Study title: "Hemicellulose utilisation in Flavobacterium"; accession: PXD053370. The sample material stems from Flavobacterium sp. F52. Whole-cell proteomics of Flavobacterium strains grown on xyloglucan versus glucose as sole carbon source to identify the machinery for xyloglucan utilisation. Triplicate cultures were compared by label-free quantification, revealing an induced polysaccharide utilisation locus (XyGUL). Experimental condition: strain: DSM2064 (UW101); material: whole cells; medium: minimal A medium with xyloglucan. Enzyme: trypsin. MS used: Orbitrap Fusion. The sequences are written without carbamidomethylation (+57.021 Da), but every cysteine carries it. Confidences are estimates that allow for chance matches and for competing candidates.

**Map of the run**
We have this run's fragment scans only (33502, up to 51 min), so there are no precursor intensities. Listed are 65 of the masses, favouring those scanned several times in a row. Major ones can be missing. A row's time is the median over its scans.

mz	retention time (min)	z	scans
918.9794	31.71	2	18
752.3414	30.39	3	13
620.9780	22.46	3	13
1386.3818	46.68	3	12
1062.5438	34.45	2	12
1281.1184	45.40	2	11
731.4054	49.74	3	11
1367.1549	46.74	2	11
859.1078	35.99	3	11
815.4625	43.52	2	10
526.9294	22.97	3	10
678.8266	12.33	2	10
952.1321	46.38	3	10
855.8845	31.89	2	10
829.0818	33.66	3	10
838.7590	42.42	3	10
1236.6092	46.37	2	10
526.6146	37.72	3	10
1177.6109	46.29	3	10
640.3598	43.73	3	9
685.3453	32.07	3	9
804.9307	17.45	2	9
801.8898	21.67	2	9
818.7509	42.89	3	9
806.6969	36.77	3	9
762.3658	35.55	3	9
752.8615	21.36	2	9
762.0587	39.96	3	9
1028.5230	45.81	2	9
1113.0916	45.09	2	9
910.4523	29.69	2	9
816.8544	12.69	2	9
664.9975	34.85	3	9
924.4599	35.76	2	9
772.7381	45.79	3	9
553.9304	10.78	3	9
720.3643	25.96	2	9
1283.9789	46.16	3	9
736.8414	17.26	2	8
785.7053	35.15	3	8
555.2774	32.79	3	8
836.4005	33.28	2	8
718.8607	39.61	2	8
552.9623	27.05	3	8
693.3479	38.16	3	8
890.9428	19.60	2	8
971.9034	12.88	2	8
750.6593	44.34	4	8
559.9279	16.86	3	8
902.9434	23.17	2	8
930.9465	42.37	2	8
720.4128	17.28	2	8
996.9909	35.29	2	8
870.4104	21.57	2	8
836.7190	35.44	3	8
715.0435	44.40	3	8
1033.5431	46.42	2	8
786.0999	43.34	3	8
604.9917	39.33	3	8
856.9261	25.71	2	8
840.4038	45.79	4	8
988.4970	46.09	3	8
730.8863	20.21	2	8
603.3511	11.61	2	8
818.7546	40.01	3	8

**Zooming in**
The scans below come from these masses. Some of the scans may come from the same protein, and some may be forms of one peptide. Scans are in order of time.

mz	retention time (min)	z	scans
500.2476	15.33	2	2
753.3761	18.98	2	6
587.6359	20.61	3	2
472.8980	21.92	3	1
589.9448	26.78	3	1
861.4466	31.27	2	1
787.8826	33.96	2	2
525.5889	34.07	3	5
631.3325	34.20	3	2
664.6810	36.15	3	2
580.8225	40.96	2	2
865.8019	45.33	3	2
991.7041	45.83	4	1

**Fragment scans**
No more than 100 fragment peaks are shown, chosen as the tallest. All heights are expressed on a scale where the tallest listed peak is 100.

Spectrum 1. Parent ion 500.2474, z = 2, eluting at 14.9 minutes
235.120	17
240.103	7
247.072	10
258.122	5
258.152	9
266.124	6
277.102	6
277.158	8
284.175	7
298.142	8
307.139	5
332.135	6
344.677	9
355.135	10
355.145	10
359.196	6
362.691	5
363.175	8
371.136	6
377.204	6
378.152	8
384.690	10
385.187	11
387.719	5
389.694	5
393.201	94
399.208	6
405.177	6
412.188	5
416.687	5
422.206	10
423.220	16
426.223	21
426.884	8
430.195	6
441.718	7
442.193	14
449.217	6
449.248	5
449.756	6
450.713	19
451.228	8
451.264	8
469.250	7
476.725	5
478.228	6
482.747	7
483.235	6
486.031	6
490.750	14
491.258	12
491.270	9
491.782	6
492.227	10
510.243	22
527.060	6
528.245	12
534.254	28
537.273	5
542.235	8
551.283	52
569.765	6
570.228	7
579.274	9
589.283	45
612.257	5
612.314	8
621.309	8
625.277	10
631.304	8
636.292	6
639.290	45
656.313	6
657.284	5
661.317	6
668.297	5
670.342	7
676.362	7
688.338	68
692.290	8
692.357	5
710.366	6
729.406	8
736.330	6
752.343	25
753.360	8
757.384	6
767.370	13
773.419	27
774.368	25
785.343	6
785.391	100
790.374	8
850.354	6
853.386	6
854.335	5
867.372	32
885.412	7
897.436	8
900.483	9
Fragment matches: [(423.220, "y3"), (551.283, "y4"), (688.338, "y5"), (344.677, "y5(2+)"), (785.391, "y6"), (393.201, "y6(2+)"), (450.713, "y7(2+)"), (449.217, "b4"), (853.386, "b7"), (534.254, "y4-NH3"), (670.342, "y5-H2O"), (767.370, "y6-H2O"), (384.690, "y6-NH3(2+)"), (442.193, "y7-NH3(2+)"), (363.175, "int PHQ"), (405.177, "int QFE"), (510.243, "int PHQF"), (542.235, "int HQFE"), (639.290, "int PHQFE")]
Top hit: VDPHQFEK
Confidence: very strong, 99%

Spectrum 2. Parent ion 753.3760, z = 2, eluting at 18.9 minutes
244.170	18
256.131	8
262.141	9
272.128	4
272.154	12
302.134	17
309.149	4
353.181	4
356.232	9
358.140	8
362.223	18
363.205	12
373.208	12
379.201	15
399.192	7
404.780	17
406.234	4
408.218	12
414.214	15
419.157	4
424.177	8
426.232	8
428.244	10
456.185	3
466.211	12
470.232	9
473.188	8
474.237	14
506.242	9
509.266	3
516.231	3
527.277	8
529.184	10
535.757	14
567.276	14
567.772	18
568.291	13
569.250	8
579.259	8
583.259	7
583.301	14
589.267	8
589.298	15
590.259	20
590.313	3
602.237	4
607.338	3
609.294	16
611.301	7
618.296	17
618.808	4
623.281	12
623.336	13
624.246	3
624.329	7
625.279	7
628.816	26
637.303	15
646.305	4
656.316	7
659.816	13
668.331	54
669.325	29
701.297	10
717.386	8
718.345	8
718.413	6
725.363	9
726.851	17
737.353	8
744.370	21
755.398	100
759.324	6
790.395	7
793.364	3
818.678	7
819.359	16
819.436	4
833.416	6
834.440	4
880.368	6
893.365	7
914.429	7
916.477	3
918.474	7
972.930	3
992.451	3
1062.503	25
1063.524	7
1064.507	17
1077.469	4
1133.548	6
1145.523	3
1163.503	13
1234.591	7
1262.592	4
Fragment matches: [(244.170, "y2"), (589.298, "y5"), (717.386, "y6"), (1062.503, "y9"), (1133.548, "y10"), (567.276, "y10(2+)"), (1234.591, "y11"), (668.331, "y12(2+)"), (373.208, "b4"), (1163.503, "b11"), (1262.592, "b12"), (609.294, "y11-NH3(2+)"), (659.816, "y12-NH3(2+)"), (426.232, "b5-H2O"), (527.277, "b6-H2O"), (656.316, "b7-H2O"), (516.231, "b10-NH3(2+)"), (1145.523, "b11-H2O"), (623.281, "b12-NH3(2+)"), (744.370, "precursor-H2O(2+)"), (302.134, "int ATE"), (474.237, "int KMDV")]
Top hit: GITTATEDKMDVPK
Confidence: very strong, 99%
Source protein: Acetyl-coenzyme A carboxylase carboxyl transferase subunit beta (accD, A0AAC9CY31, Flavobacterium anhuiense)

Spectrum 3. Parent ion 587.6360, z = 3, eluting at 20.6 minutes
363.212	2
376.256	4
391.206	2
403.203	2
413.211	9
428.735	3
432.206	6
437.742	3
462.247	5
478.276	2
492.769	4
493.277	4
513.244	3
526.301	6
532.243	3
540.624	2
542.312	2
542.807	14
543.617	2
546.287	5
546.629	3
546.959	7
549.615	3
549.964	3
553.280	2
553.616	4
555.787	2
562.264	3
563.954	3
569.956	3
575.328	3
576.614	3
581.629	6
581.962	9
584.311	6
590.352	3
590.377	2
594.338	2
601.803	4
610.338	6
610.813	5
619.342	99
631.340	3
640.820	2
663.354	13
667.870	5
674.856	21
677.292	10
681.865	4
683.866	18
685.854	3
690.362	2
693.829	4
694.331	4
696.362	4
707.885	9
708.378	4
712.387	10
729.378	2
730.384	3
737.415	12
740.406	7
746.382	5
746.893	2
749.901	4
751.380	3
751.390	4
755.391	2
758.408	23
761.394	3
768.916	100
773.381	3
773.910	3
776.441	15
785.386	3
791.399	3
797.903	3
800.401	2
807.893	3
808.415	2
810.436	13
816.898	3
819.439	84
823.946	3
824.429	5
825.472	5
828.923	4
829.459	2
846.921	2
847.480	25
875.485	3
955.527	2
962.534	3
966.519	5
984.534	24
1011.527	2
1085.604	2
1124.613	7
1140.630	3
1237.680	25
Fragment matches: [(376.256, "y3"), (590.352, "y5"), (737.415, "y6"), (437.742, "y7(2+)"), (542.807, "y9(2+)"), (707.885, "y12(2+)"), (758.408, "y13(2+)"), (823.946, "y14(2+)"), (562.264, "b5"), (677.292, "b6"), (807.893, "b14(2+)"), (428.735, "y7-H2O(2+)"), (749.901, "y13-NH3(2+)"), (581.629, "precursor-H2O(3+)"), (581.962, "precursor-NH3(3+)")]
Top hit: NMTSKDPLHFVDTKK
Confidence: strong, 90%
Source protein: Acetyl-coenzyme A carboxylase carboxyl transferase subunit beta (accD, A0AAC9CY31, Flavobacterium anhuiense)

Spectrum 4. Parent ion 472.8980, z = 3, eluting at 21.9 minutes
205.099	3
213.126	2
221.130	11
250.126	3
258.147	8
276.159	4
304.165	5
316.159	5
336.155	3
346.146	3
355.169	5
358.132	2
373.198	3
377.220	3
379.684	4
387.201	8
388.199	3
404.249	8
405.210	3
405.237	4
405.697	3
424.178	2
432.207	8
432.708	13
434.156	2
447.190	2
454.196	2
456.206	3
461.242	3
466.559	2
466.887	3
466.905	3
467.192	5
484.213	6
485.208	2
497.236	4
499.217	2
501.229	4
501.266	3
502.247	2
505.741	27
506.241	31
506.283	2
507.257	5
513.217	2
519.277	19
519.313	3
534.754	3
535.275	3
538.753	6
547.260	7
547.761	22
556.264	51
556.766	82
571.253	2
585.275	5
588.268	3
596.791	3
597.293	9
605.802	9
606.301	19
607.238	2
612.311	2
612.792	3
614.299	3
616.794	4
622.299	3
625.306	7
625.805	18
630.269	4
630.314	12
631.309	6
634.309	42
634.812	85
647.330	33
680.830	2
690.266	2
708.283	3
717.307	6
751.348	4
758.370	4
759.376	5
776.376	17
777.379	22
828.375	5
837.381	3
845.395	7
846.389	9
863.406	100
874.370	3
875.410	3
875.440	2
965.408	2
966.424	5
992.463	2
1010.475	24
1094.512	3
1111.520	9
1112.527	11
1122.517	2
Fragment matches: no ion series assigned
Top hit: none found
Seems to contain ions of: FGVTFSEQDKEK, 3+, precursor 472.23. Ions: b2 205.099, b3 304.165, y3 404.249, b4 405.210, y4 519.277, y6 776.376, y7 863.406, y8 1010.475, y9 1111.520

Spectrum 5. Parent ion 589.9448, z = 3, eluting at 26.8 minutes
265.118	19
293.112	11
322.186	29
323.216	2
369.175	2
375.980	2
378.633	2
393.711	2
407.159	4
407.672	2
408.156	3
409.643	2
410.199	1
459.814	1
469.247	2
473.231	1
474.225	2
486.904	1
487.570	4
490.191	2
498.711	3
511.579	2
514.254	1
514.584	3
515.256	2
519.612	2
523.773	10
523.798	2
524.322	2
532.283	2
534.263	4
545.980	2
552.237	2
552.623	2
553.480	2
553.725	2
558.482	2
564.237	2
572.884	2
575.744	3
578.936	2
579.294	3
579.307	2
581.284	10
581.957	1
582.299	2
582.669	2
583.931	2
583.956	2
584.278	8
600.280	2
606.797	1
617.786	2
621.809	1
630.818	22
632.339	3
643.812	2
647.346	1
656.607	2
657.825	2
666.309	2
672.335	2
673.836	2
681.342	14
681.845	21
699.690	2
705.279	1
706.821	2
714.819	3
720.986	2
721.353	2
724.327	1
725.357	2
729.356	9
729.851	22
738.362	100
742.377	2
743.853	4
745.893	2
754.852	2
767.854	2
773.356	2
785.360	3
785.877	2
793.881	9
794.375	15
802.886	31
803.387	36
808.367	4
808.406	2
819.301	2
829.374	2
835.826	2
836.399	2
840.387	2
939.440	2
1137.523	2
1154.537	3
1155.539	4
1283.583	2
Fragment matches: [(322.186, "y2"), (534.263, "y4"), (647.346, "y5"), (523.773, "y8(2+)"), (581.284, "y9(2+)"), (630.818, "y10(2+)"), (681.342, "y11(2+)"), (738.362, "y12(2+)"), (802.886, "y13(2+)"), (293.112, "b2"), (617.786, "b10(2+)"), (666.309, "b11(2+)"), (393.711, "y6-NH3(2+)"), (515.256, "y8-NH3(2+)"), (621.809, "y10-H2O(2+)"), (672.335, "y11-H2O(2+)"), (729.356, "y12-H2O(2+)"), (729.851, "y12-NH3(2+)"), (793.881, "y13-H2O(2+)"), (794.375, "y13-NH3(2+)"), (490.191, "b4-H2O"), (552.237, "b9-H2O(2+)"), (714.819, "b12-H2O(2+)"), (265.118, "a2"), (681.845, "y11(2+) iso1"), (803.387, "y13(2+) iso1")]
Top hit: YENTVDNERIPDFR
Confidence: very strong, 99%

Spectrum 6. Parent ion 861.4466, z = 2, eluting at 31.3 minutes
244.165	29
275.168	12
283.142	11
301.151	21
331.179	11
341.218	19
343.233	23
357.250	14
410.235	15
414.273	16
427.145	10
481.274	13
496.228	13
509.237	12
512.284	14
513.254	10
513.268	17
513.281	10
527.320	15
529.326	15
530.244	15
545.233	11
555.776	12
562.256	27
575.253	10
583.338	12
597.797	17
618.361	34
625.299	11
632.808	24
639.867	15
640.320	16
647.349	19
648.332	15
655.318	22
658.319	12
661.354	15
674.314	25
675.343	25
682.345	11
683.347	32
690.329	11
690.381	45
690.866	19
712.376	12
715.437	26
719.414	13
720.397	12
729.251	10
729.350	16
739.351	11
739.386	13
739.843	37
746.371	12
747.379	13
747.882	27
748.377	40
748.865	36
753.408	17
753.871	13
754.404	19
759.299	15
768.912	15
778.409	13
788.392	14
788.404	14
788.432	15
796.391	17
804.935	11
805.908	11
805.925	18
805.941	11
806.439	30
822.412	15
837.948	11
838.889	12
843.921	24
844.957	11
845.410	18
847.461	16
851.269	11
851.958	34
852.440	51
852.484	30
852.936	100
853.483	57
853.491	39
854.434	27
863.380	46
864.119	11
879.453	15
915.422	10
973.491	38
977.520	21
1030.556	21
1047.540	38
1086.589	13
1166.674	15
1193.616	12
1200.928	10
Fragment matches: [(244.165, "y2"), (343.233, "y3"), (414.273, "y4"), (618.361, "y6"), (719.414, "y7"), (847.461, "y8"), (1047.540, "y10"), (748.377, "y14(2+)"), (341.218, "b3"), (512.284, "b5"), (675.343, "b6"), (746.371, "b7"), (682.345, "y13-H2O(2+)"), (739.351, "y14-H2O(2+)"), (739.843, "y14-NH3(2+)"), (796.391, "y15-NH3(2+)"), (658.319, "b6-NH3"), (729.350, "b7-NH3"), (647.349, "a6"), (852.440, "precursor-H2O(2+)"), (852.936, "precursor-NH3(2+)")]
Top hit: LLNNGYAEQTGFAVPK
Confidence: very strong, 99%
Probably mixed in: LIDGKYPNYEAVIPK, 2+, precursor 860.47. Ions: y3 357.250, b5 527.320, b6 690.381, y9 1030.556, y10 1193.616

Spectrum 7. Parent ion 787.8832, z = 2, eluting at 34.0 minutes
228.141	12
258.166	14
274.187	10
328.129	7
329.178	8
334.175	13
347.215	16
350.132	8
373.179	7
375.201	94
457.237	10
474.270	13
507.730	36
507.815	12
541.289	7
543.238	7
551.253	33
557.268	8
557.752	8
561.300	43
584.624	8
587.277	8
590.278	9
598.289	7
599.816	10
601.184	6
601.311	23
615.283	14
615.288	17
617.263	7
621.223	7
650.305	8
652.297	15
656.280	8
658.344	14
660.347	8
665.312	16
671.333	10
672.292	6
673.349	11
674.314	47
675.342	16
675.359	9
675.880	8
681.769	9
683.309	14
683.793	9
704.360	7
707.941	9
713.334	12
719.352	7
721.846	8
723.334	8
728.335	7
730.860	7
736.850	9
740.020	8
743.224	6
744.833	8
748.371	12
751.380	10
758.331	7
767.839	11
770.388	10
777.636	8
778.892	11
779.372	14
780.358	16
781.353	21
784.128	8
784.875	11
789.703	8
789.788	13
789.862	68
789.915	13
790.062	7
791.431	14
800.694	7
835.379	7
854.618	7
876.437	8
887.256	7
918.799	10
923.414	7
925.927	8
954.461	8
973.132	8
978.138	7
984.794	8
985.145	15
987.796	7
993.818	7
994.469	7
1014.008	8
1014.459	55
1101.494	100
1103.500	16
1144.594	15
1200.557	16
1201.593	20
Fragment matches: [(274.187, "y2"), (673.349, "y5"), (1014.459, "y8"), (507.730, "y8(2+)"), (1101.494, "y9"), (551.253, "y9(2+)"), (1200.557, "y10"), (674.314, "y11(2+)"), (730.860, "y12(2+)"), (375.201, "b3"), (474.270, "b4"), (561.300, "b5"), (658.344, "b6"), (541.289, "y4-NH3"), (665.312, "y11-H2O(2+)"), (721.846, "y12-H2O(2+)"), (457.237, "b4-NH3"), (779.372, "precursor-NH3(2+)"), (334.175, "int FVS")]
Top hit: NLFVSPEDDFHVR
Confidence: very strong, 99%
Source protein: Acetyl-coenzyme A carboxylase carboxyl transferase subunit beta (accD, A0AAC9CY31, Flavobacterium anhuiense)

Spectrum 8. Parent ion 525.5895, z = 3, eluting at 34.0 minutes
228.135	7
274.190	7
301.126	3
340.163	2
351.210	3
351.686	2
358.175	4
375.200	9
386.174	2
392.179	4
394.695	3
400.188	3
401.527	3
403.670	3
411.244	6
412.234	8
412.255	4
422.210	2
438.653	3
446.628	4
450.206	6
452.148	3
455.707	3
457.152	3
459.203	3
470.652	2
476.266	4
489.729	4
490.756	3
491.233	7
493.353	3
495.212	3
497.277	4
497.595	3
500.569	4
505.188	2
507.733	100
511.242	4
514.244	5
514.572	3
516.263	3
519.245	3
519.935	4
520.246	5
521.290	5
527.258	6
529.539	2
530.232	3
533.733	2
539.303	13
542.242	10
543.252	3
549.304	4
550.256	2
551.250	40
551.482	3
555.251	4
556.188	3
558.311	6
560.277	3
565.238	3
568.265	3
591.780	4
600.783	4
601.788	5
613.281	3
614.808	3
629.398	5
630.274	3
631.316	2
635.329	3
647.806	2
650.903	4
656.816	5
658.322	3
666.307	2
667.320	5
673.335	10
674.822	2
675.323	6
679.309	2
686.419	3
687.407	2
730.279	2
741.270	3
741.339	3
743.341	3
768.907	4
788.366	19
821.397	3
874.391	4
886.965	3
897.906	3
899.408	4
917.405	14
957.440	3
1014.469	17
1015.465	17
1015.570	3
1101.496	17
The same neutral mass as scan 7, at another charge and at about the same time. The peaks in common include scan 7's b3, y2, y5, y8, y8(2+), y9 and y9(2+).
Fragment matches: [(274.190, "y2"), (411.244, "y3"), (558.311, "y4"), (673.335, "y5"), (788.366, "y6"), (394.695, "y6(2+)"), (917.405, "y7"), (459.203, "y7(2+)"), (1014.469, "y8"), (507.733, "y8(2+)"), (1101.496, "y9"), (551.250, "y9(2+)"), (600.783, "y10(2+)"), (228.135, "b2"), (375.200, "b3"), (386.174, "y6-NH3(2+)"), (899.408, "y7-H2O"), (450.206, "y7-H2O(2+)"), (542.242, "y9-H2O(2+)"), (591.780, "y10-H2O(2+)"), (358.175, "b3-NH3"), (457.152, "int PEDD"), (1015.465, "y8 iso1")]
Top hit: NLFVSPEDDFHVR
Confidence: very strong, 99%
Source protein: Acetyl-coenzyme A carboxylase carboxyl transferase subunit beta (accD, A0AAC9CY31, Flavobacterium anhuiense)

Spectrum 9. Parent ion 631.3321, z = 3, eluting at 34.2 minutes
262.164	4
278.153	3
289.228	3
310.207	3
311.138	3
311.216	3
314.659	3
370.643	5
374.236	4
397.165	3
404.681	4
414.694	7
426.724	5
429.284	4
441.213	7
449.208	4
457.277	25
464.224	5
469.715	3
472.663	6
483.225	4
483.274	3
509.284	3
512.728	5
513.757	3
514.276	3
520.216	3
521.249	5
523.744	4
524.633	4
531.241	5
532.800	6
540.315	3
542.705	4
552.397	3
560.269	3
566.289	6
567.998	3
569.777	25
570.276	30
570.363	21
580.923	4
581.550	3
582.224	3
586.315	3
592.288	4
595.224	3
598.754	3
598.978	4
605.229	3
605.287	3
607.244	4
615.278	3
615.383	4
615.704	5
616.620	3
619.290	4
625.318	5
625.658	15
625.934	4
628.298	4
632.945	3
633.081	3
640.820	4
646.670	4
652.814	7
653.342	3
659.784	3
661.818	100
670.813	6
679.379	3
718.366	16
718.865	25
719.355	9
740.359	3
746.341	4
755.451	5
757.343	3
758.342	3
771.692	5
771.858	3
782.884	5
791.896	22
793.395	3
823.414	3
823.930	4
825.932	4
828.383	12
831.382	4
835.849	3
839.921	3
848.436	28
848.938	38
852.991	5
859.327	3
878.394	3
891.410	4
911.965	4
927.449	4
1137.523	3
Fragment matches: no ion series assigned
Top hit: not identified

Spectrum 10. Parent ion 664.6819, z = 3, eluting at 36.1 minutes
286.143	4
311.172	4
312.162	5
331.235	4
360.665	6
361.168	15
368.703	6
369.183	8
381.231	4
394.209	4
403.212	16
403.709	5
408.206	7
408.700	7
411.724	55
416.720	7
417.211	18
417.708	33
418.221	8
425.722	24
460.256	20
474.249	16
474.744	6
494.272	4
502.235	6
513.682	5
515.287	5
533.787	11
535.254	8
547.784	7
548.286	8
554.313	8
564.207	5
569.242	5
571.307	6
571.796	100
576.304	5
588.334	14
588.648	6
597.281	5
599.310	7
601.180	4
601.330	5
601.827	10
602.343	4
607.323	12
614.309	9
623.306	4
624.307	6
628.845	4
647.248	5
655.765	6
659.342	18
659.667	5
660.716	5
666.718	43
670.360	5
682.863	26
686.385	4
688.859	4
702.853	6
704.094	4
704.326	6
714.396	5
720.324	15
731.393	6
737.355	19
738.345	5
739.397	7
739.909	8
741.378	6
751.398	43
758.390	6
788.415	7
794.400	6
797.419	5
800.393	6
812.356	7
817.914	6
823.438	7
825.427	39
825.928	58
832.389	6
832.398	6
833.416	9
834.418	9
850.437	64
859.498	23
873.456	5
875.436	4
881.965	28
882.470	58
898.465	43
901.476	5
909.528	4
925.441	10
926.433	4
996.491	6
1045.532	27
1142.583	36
Fragment matches: [(331.235, "y3"), (588.334, "y5"), (751.398, "y6"), (898.465, "y7"), (1045.532, "y8"), (1142.583, "y9"), (571.796, "y9(2+)"), (494.272, "b4"), (623.306, "b5"), (312.162, "b5(2+)"), (737.355, "b6"), (369.183, "b6(2+)"), (850.437, "b7"), (425.722, "b7(2+)"), (474.249, "b8(2+)"), (547.784, "b9(2+)"), (702.853, "b11(2+)"), (571.307, "y5-NH3"), (720.324, "b6-NH3"), (360.665, "b6-NH3(2+)"), (833.416, "b7-NH3"), (416.720, "b7-H2O(2+)"), (417.211, "b7-NH3(2+)"), (812.356, "int PFFYQE"), (548.286, "b9(2+) iso1")]
Top hit: HVKEENLPFFYQELAK
Confidence: strong, 90%
Source protein: a variant or close relative of Sulfite reductase (Ferredoxin) (NU08_1104, A0A444W3W2, Flavobacterium anhuiense)

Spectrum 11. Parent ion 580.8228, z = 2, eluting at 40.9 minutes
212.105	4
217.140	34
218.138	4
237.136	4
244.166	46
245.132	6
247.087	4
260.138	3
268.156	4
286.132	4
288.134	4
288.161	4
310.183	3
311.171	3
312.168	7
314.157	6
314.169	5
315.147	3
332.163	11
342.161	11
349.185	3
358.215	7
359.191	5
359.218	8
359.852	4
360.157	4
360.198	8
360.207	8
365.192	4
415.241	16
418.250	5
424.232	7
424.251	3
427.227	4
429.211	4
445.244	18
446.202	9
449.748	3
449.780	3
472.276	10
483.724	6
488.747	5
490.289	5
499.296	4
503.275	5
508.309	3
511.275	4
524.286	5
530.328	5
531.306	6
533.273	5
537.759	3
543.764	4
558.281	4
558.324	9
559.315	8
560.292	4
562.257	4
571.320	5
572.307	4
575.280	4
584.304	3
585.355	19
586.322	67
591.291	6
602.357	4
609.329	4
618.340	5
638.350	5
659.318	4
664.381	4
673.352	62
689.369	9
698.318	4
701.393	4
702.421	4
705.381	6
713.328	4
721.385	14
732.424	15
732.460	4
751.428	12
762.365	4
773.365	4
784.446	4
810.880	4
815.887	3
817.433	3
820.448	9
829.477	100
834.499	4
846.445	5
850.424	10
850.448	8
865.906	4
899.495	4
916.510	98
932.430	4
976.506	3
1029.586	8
Fragment matches: [(244.166, "y2"), (359.191, "y3"), (472.276, "y4"), (585.355, "y5"), (732.424, "y6"), (829.477, "y7"), (415.241, "y7(2+)"), (916.510, "y8"), (1029.586, "y9"), (245.132, "b2"), (332.163, "b3"), (429.211, "b4"), (689.369, "b6"), (342.161, "y3-NH3"), (899.495, "y8-NH3"), (449.748, "y8-H2O(2+)"), (314.157, "b3-H2O"), (558.281, "b5-H2O"), (784.446, "b7-H2O"), (217.140, "a2"), (572.307, "precursor-NH3(2+)"), (445.244, "int LSPF"), (586.322, "int PFLLD")]
Top hit: MLSPFLLDPK
Confidence: very strong, 99%

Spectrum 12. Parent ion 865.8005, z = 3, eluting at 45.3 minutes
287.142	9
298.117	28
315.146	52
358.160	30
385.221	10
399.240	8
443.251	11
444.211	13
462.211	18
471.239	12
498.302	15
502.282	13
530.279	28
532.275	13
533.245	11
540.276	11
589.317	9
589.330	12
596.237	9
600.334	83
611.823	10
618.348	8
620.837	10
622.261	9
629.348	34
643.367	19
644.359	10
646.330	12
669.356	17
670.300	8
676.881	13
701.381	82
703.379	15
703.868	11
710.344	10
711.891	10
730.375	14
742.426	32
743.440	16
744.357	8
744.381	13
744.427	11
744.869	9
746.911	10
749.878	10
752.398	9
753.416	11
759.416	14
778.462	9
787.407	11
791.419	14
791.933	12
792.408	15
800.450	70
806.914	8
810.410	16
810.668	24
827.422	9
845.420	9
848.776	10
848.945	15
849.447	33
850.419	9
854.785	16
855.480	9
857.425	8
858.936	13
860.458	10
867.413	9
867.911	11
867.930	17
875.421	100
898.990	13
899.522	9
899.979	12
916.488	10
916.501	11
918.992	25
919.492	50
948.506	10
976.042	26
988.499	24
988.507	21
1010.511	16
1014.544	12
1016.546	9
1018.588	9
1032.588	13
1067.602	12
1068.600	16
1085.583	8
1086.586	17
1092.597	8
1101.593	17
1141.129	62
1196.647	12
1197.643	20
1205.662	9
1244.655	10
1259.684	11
Fragment matches: [(600.334, "y5"), (701.381, "y6"), (800.450, "y7"), (899.522, "y8"), (1014.544, "y9"), (1085.583, "y10"), (752.398, "y14(2+)"), (918.992, "y17(2+)"), (1067.602, "y20(2+)"), (1141.129, "y21(2+)"), (315.146, "b2"), (462.211, "b3"), (533.245, "b4"), (646.330, "b5"), (759.416, "b6"), (1092.597, "b9"), (676.881, "b11(2+)"), (791.419, "b14(2+)"), (848.945, "b15(2+)"), (1196.647, "y22-NH3(2+)"), (298.117, "b2-NH3"), (611.823, "b10-NH3(2+)"), (711.891, "b12-NH3(2+)"), (746.911, "b13-H2O(2+)"), (919.492, "y17(2+) iso1")]
Top hit: WQFALIPHVFLSAADVVTPLNEK
Confidence: very strong, 99%
Probably mixed in: MLVWVILPPNFDASK, 2+, precursor 865.47. Ions: b4 530.279, b5 629.348, b6 742.426, y8 875.421, y9 988.507, y10 1101.593

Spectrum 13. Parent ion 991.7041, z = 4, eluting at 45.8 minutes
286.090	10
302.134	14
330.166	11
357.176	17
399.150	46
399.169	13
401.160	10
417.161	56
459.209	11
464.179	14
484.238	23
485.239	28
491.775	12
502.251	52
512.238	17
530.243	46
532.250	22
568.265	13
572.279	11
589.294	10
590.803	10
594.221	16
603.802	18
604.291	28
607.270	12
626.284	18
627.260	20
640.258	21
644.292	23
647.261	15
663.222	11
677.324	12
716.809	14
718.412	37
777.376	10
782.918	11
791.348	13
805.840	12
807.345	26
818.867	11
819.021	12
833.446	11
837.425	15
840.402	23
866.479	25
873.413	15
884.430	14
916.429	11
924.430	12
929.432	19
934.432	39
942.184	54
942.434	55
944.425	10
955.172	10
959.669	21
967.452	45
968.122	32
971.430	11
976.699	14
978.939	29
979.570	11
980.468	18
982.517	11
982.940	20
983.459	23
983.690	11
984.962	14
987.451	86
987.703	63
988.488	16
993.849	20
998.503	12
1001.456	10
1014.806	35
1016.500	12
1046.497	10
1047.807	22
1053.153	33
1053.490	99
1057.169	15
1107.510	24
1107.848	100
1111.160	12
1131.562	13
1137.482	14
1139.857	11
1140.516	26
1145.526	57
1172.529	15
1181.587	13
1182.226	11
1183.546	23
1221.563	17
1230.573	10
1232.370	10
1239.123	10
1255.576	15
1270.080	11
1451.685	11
Fragment matches: [(484.238, "y4"), (840.402, "y7"), (568.265, "y10(2+)"), (677.324, "y12(2+)"), (777.376, "y14(2+)"), (934.432, "y24(3+)"), (967.452, "y25(3+)"), (1014.806, "y27(3+)"), (1053.153, "y28(3+)"), (1107.510, "y29(3+)"), (1145.526, "y30(3+)"), (1221.563, "y32(3+)"), (302.134, "b3"), (417.161, "b4"), (530.243, "b5"), (644.292, "b6"), (807.345, "b7"), (1140.516, "b20(2+)"), (884.430, "y16-H2O(2+)"), (399.150, "b4-H2O"), (512.238, "b5-H2O"), (626.284, "b6-H2O"), (627.260, "b6-NH3"), (502.251, "a5"), (987.451, "precursor-NH3(4+)"), (330.166, "int TDI"), (357.176, "int NEL"), (464.179, "int NYDA"), (987.703, "precursor-NH3(4+) iso1"), (1053.490, "y28(3+) iso1")]
Top hit: EATDINYDAAVNYMLDHIETMSIFAGTHNELSSYK
Confidence: strong, 90%

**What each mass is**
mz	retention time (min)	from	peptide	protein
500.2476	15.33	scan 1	VDPHQFEK	-
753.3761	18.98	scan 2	GITTATEDKMDVPK	accD
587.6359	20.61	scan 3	NMTSKDPLHFVDTKK	accD
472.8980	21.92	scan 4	no label	-
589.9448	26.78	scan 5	YENTVDNERIPDFR	-
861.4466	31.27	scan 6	LLNNGYAEQTGFAVPK	-
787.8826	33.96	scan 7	NLFVSPEDDFHVR	accD
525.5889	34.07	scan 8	NLFVSPEDDFHVR	accD
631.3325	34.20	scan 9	no label	-
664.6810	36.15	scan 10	HVKEENLPFFYQELAK	a variant or close relative of Sulfite reductase (Ferredoxin) (A0A444W3W2)
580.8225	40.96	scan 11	MLSPFLLDPK	-
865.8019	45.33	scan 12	WQFALIPHVFLSAADVVTPLNEK	-
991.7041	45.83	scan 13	EATDINYDAAVNYMLDHIETMSIFAGTHNELSSYK	-

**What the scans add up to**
- Scans 2, 3, 7 and 8: 3 peptides of Acetyl-coenzyme A carboxylase carboxyl transferase subunit beta (accD, A0AAC9CY31, Flavobacterium anhuiense). These scans cover residues 10-23, 43-55 and 77-91 of its 285 residues.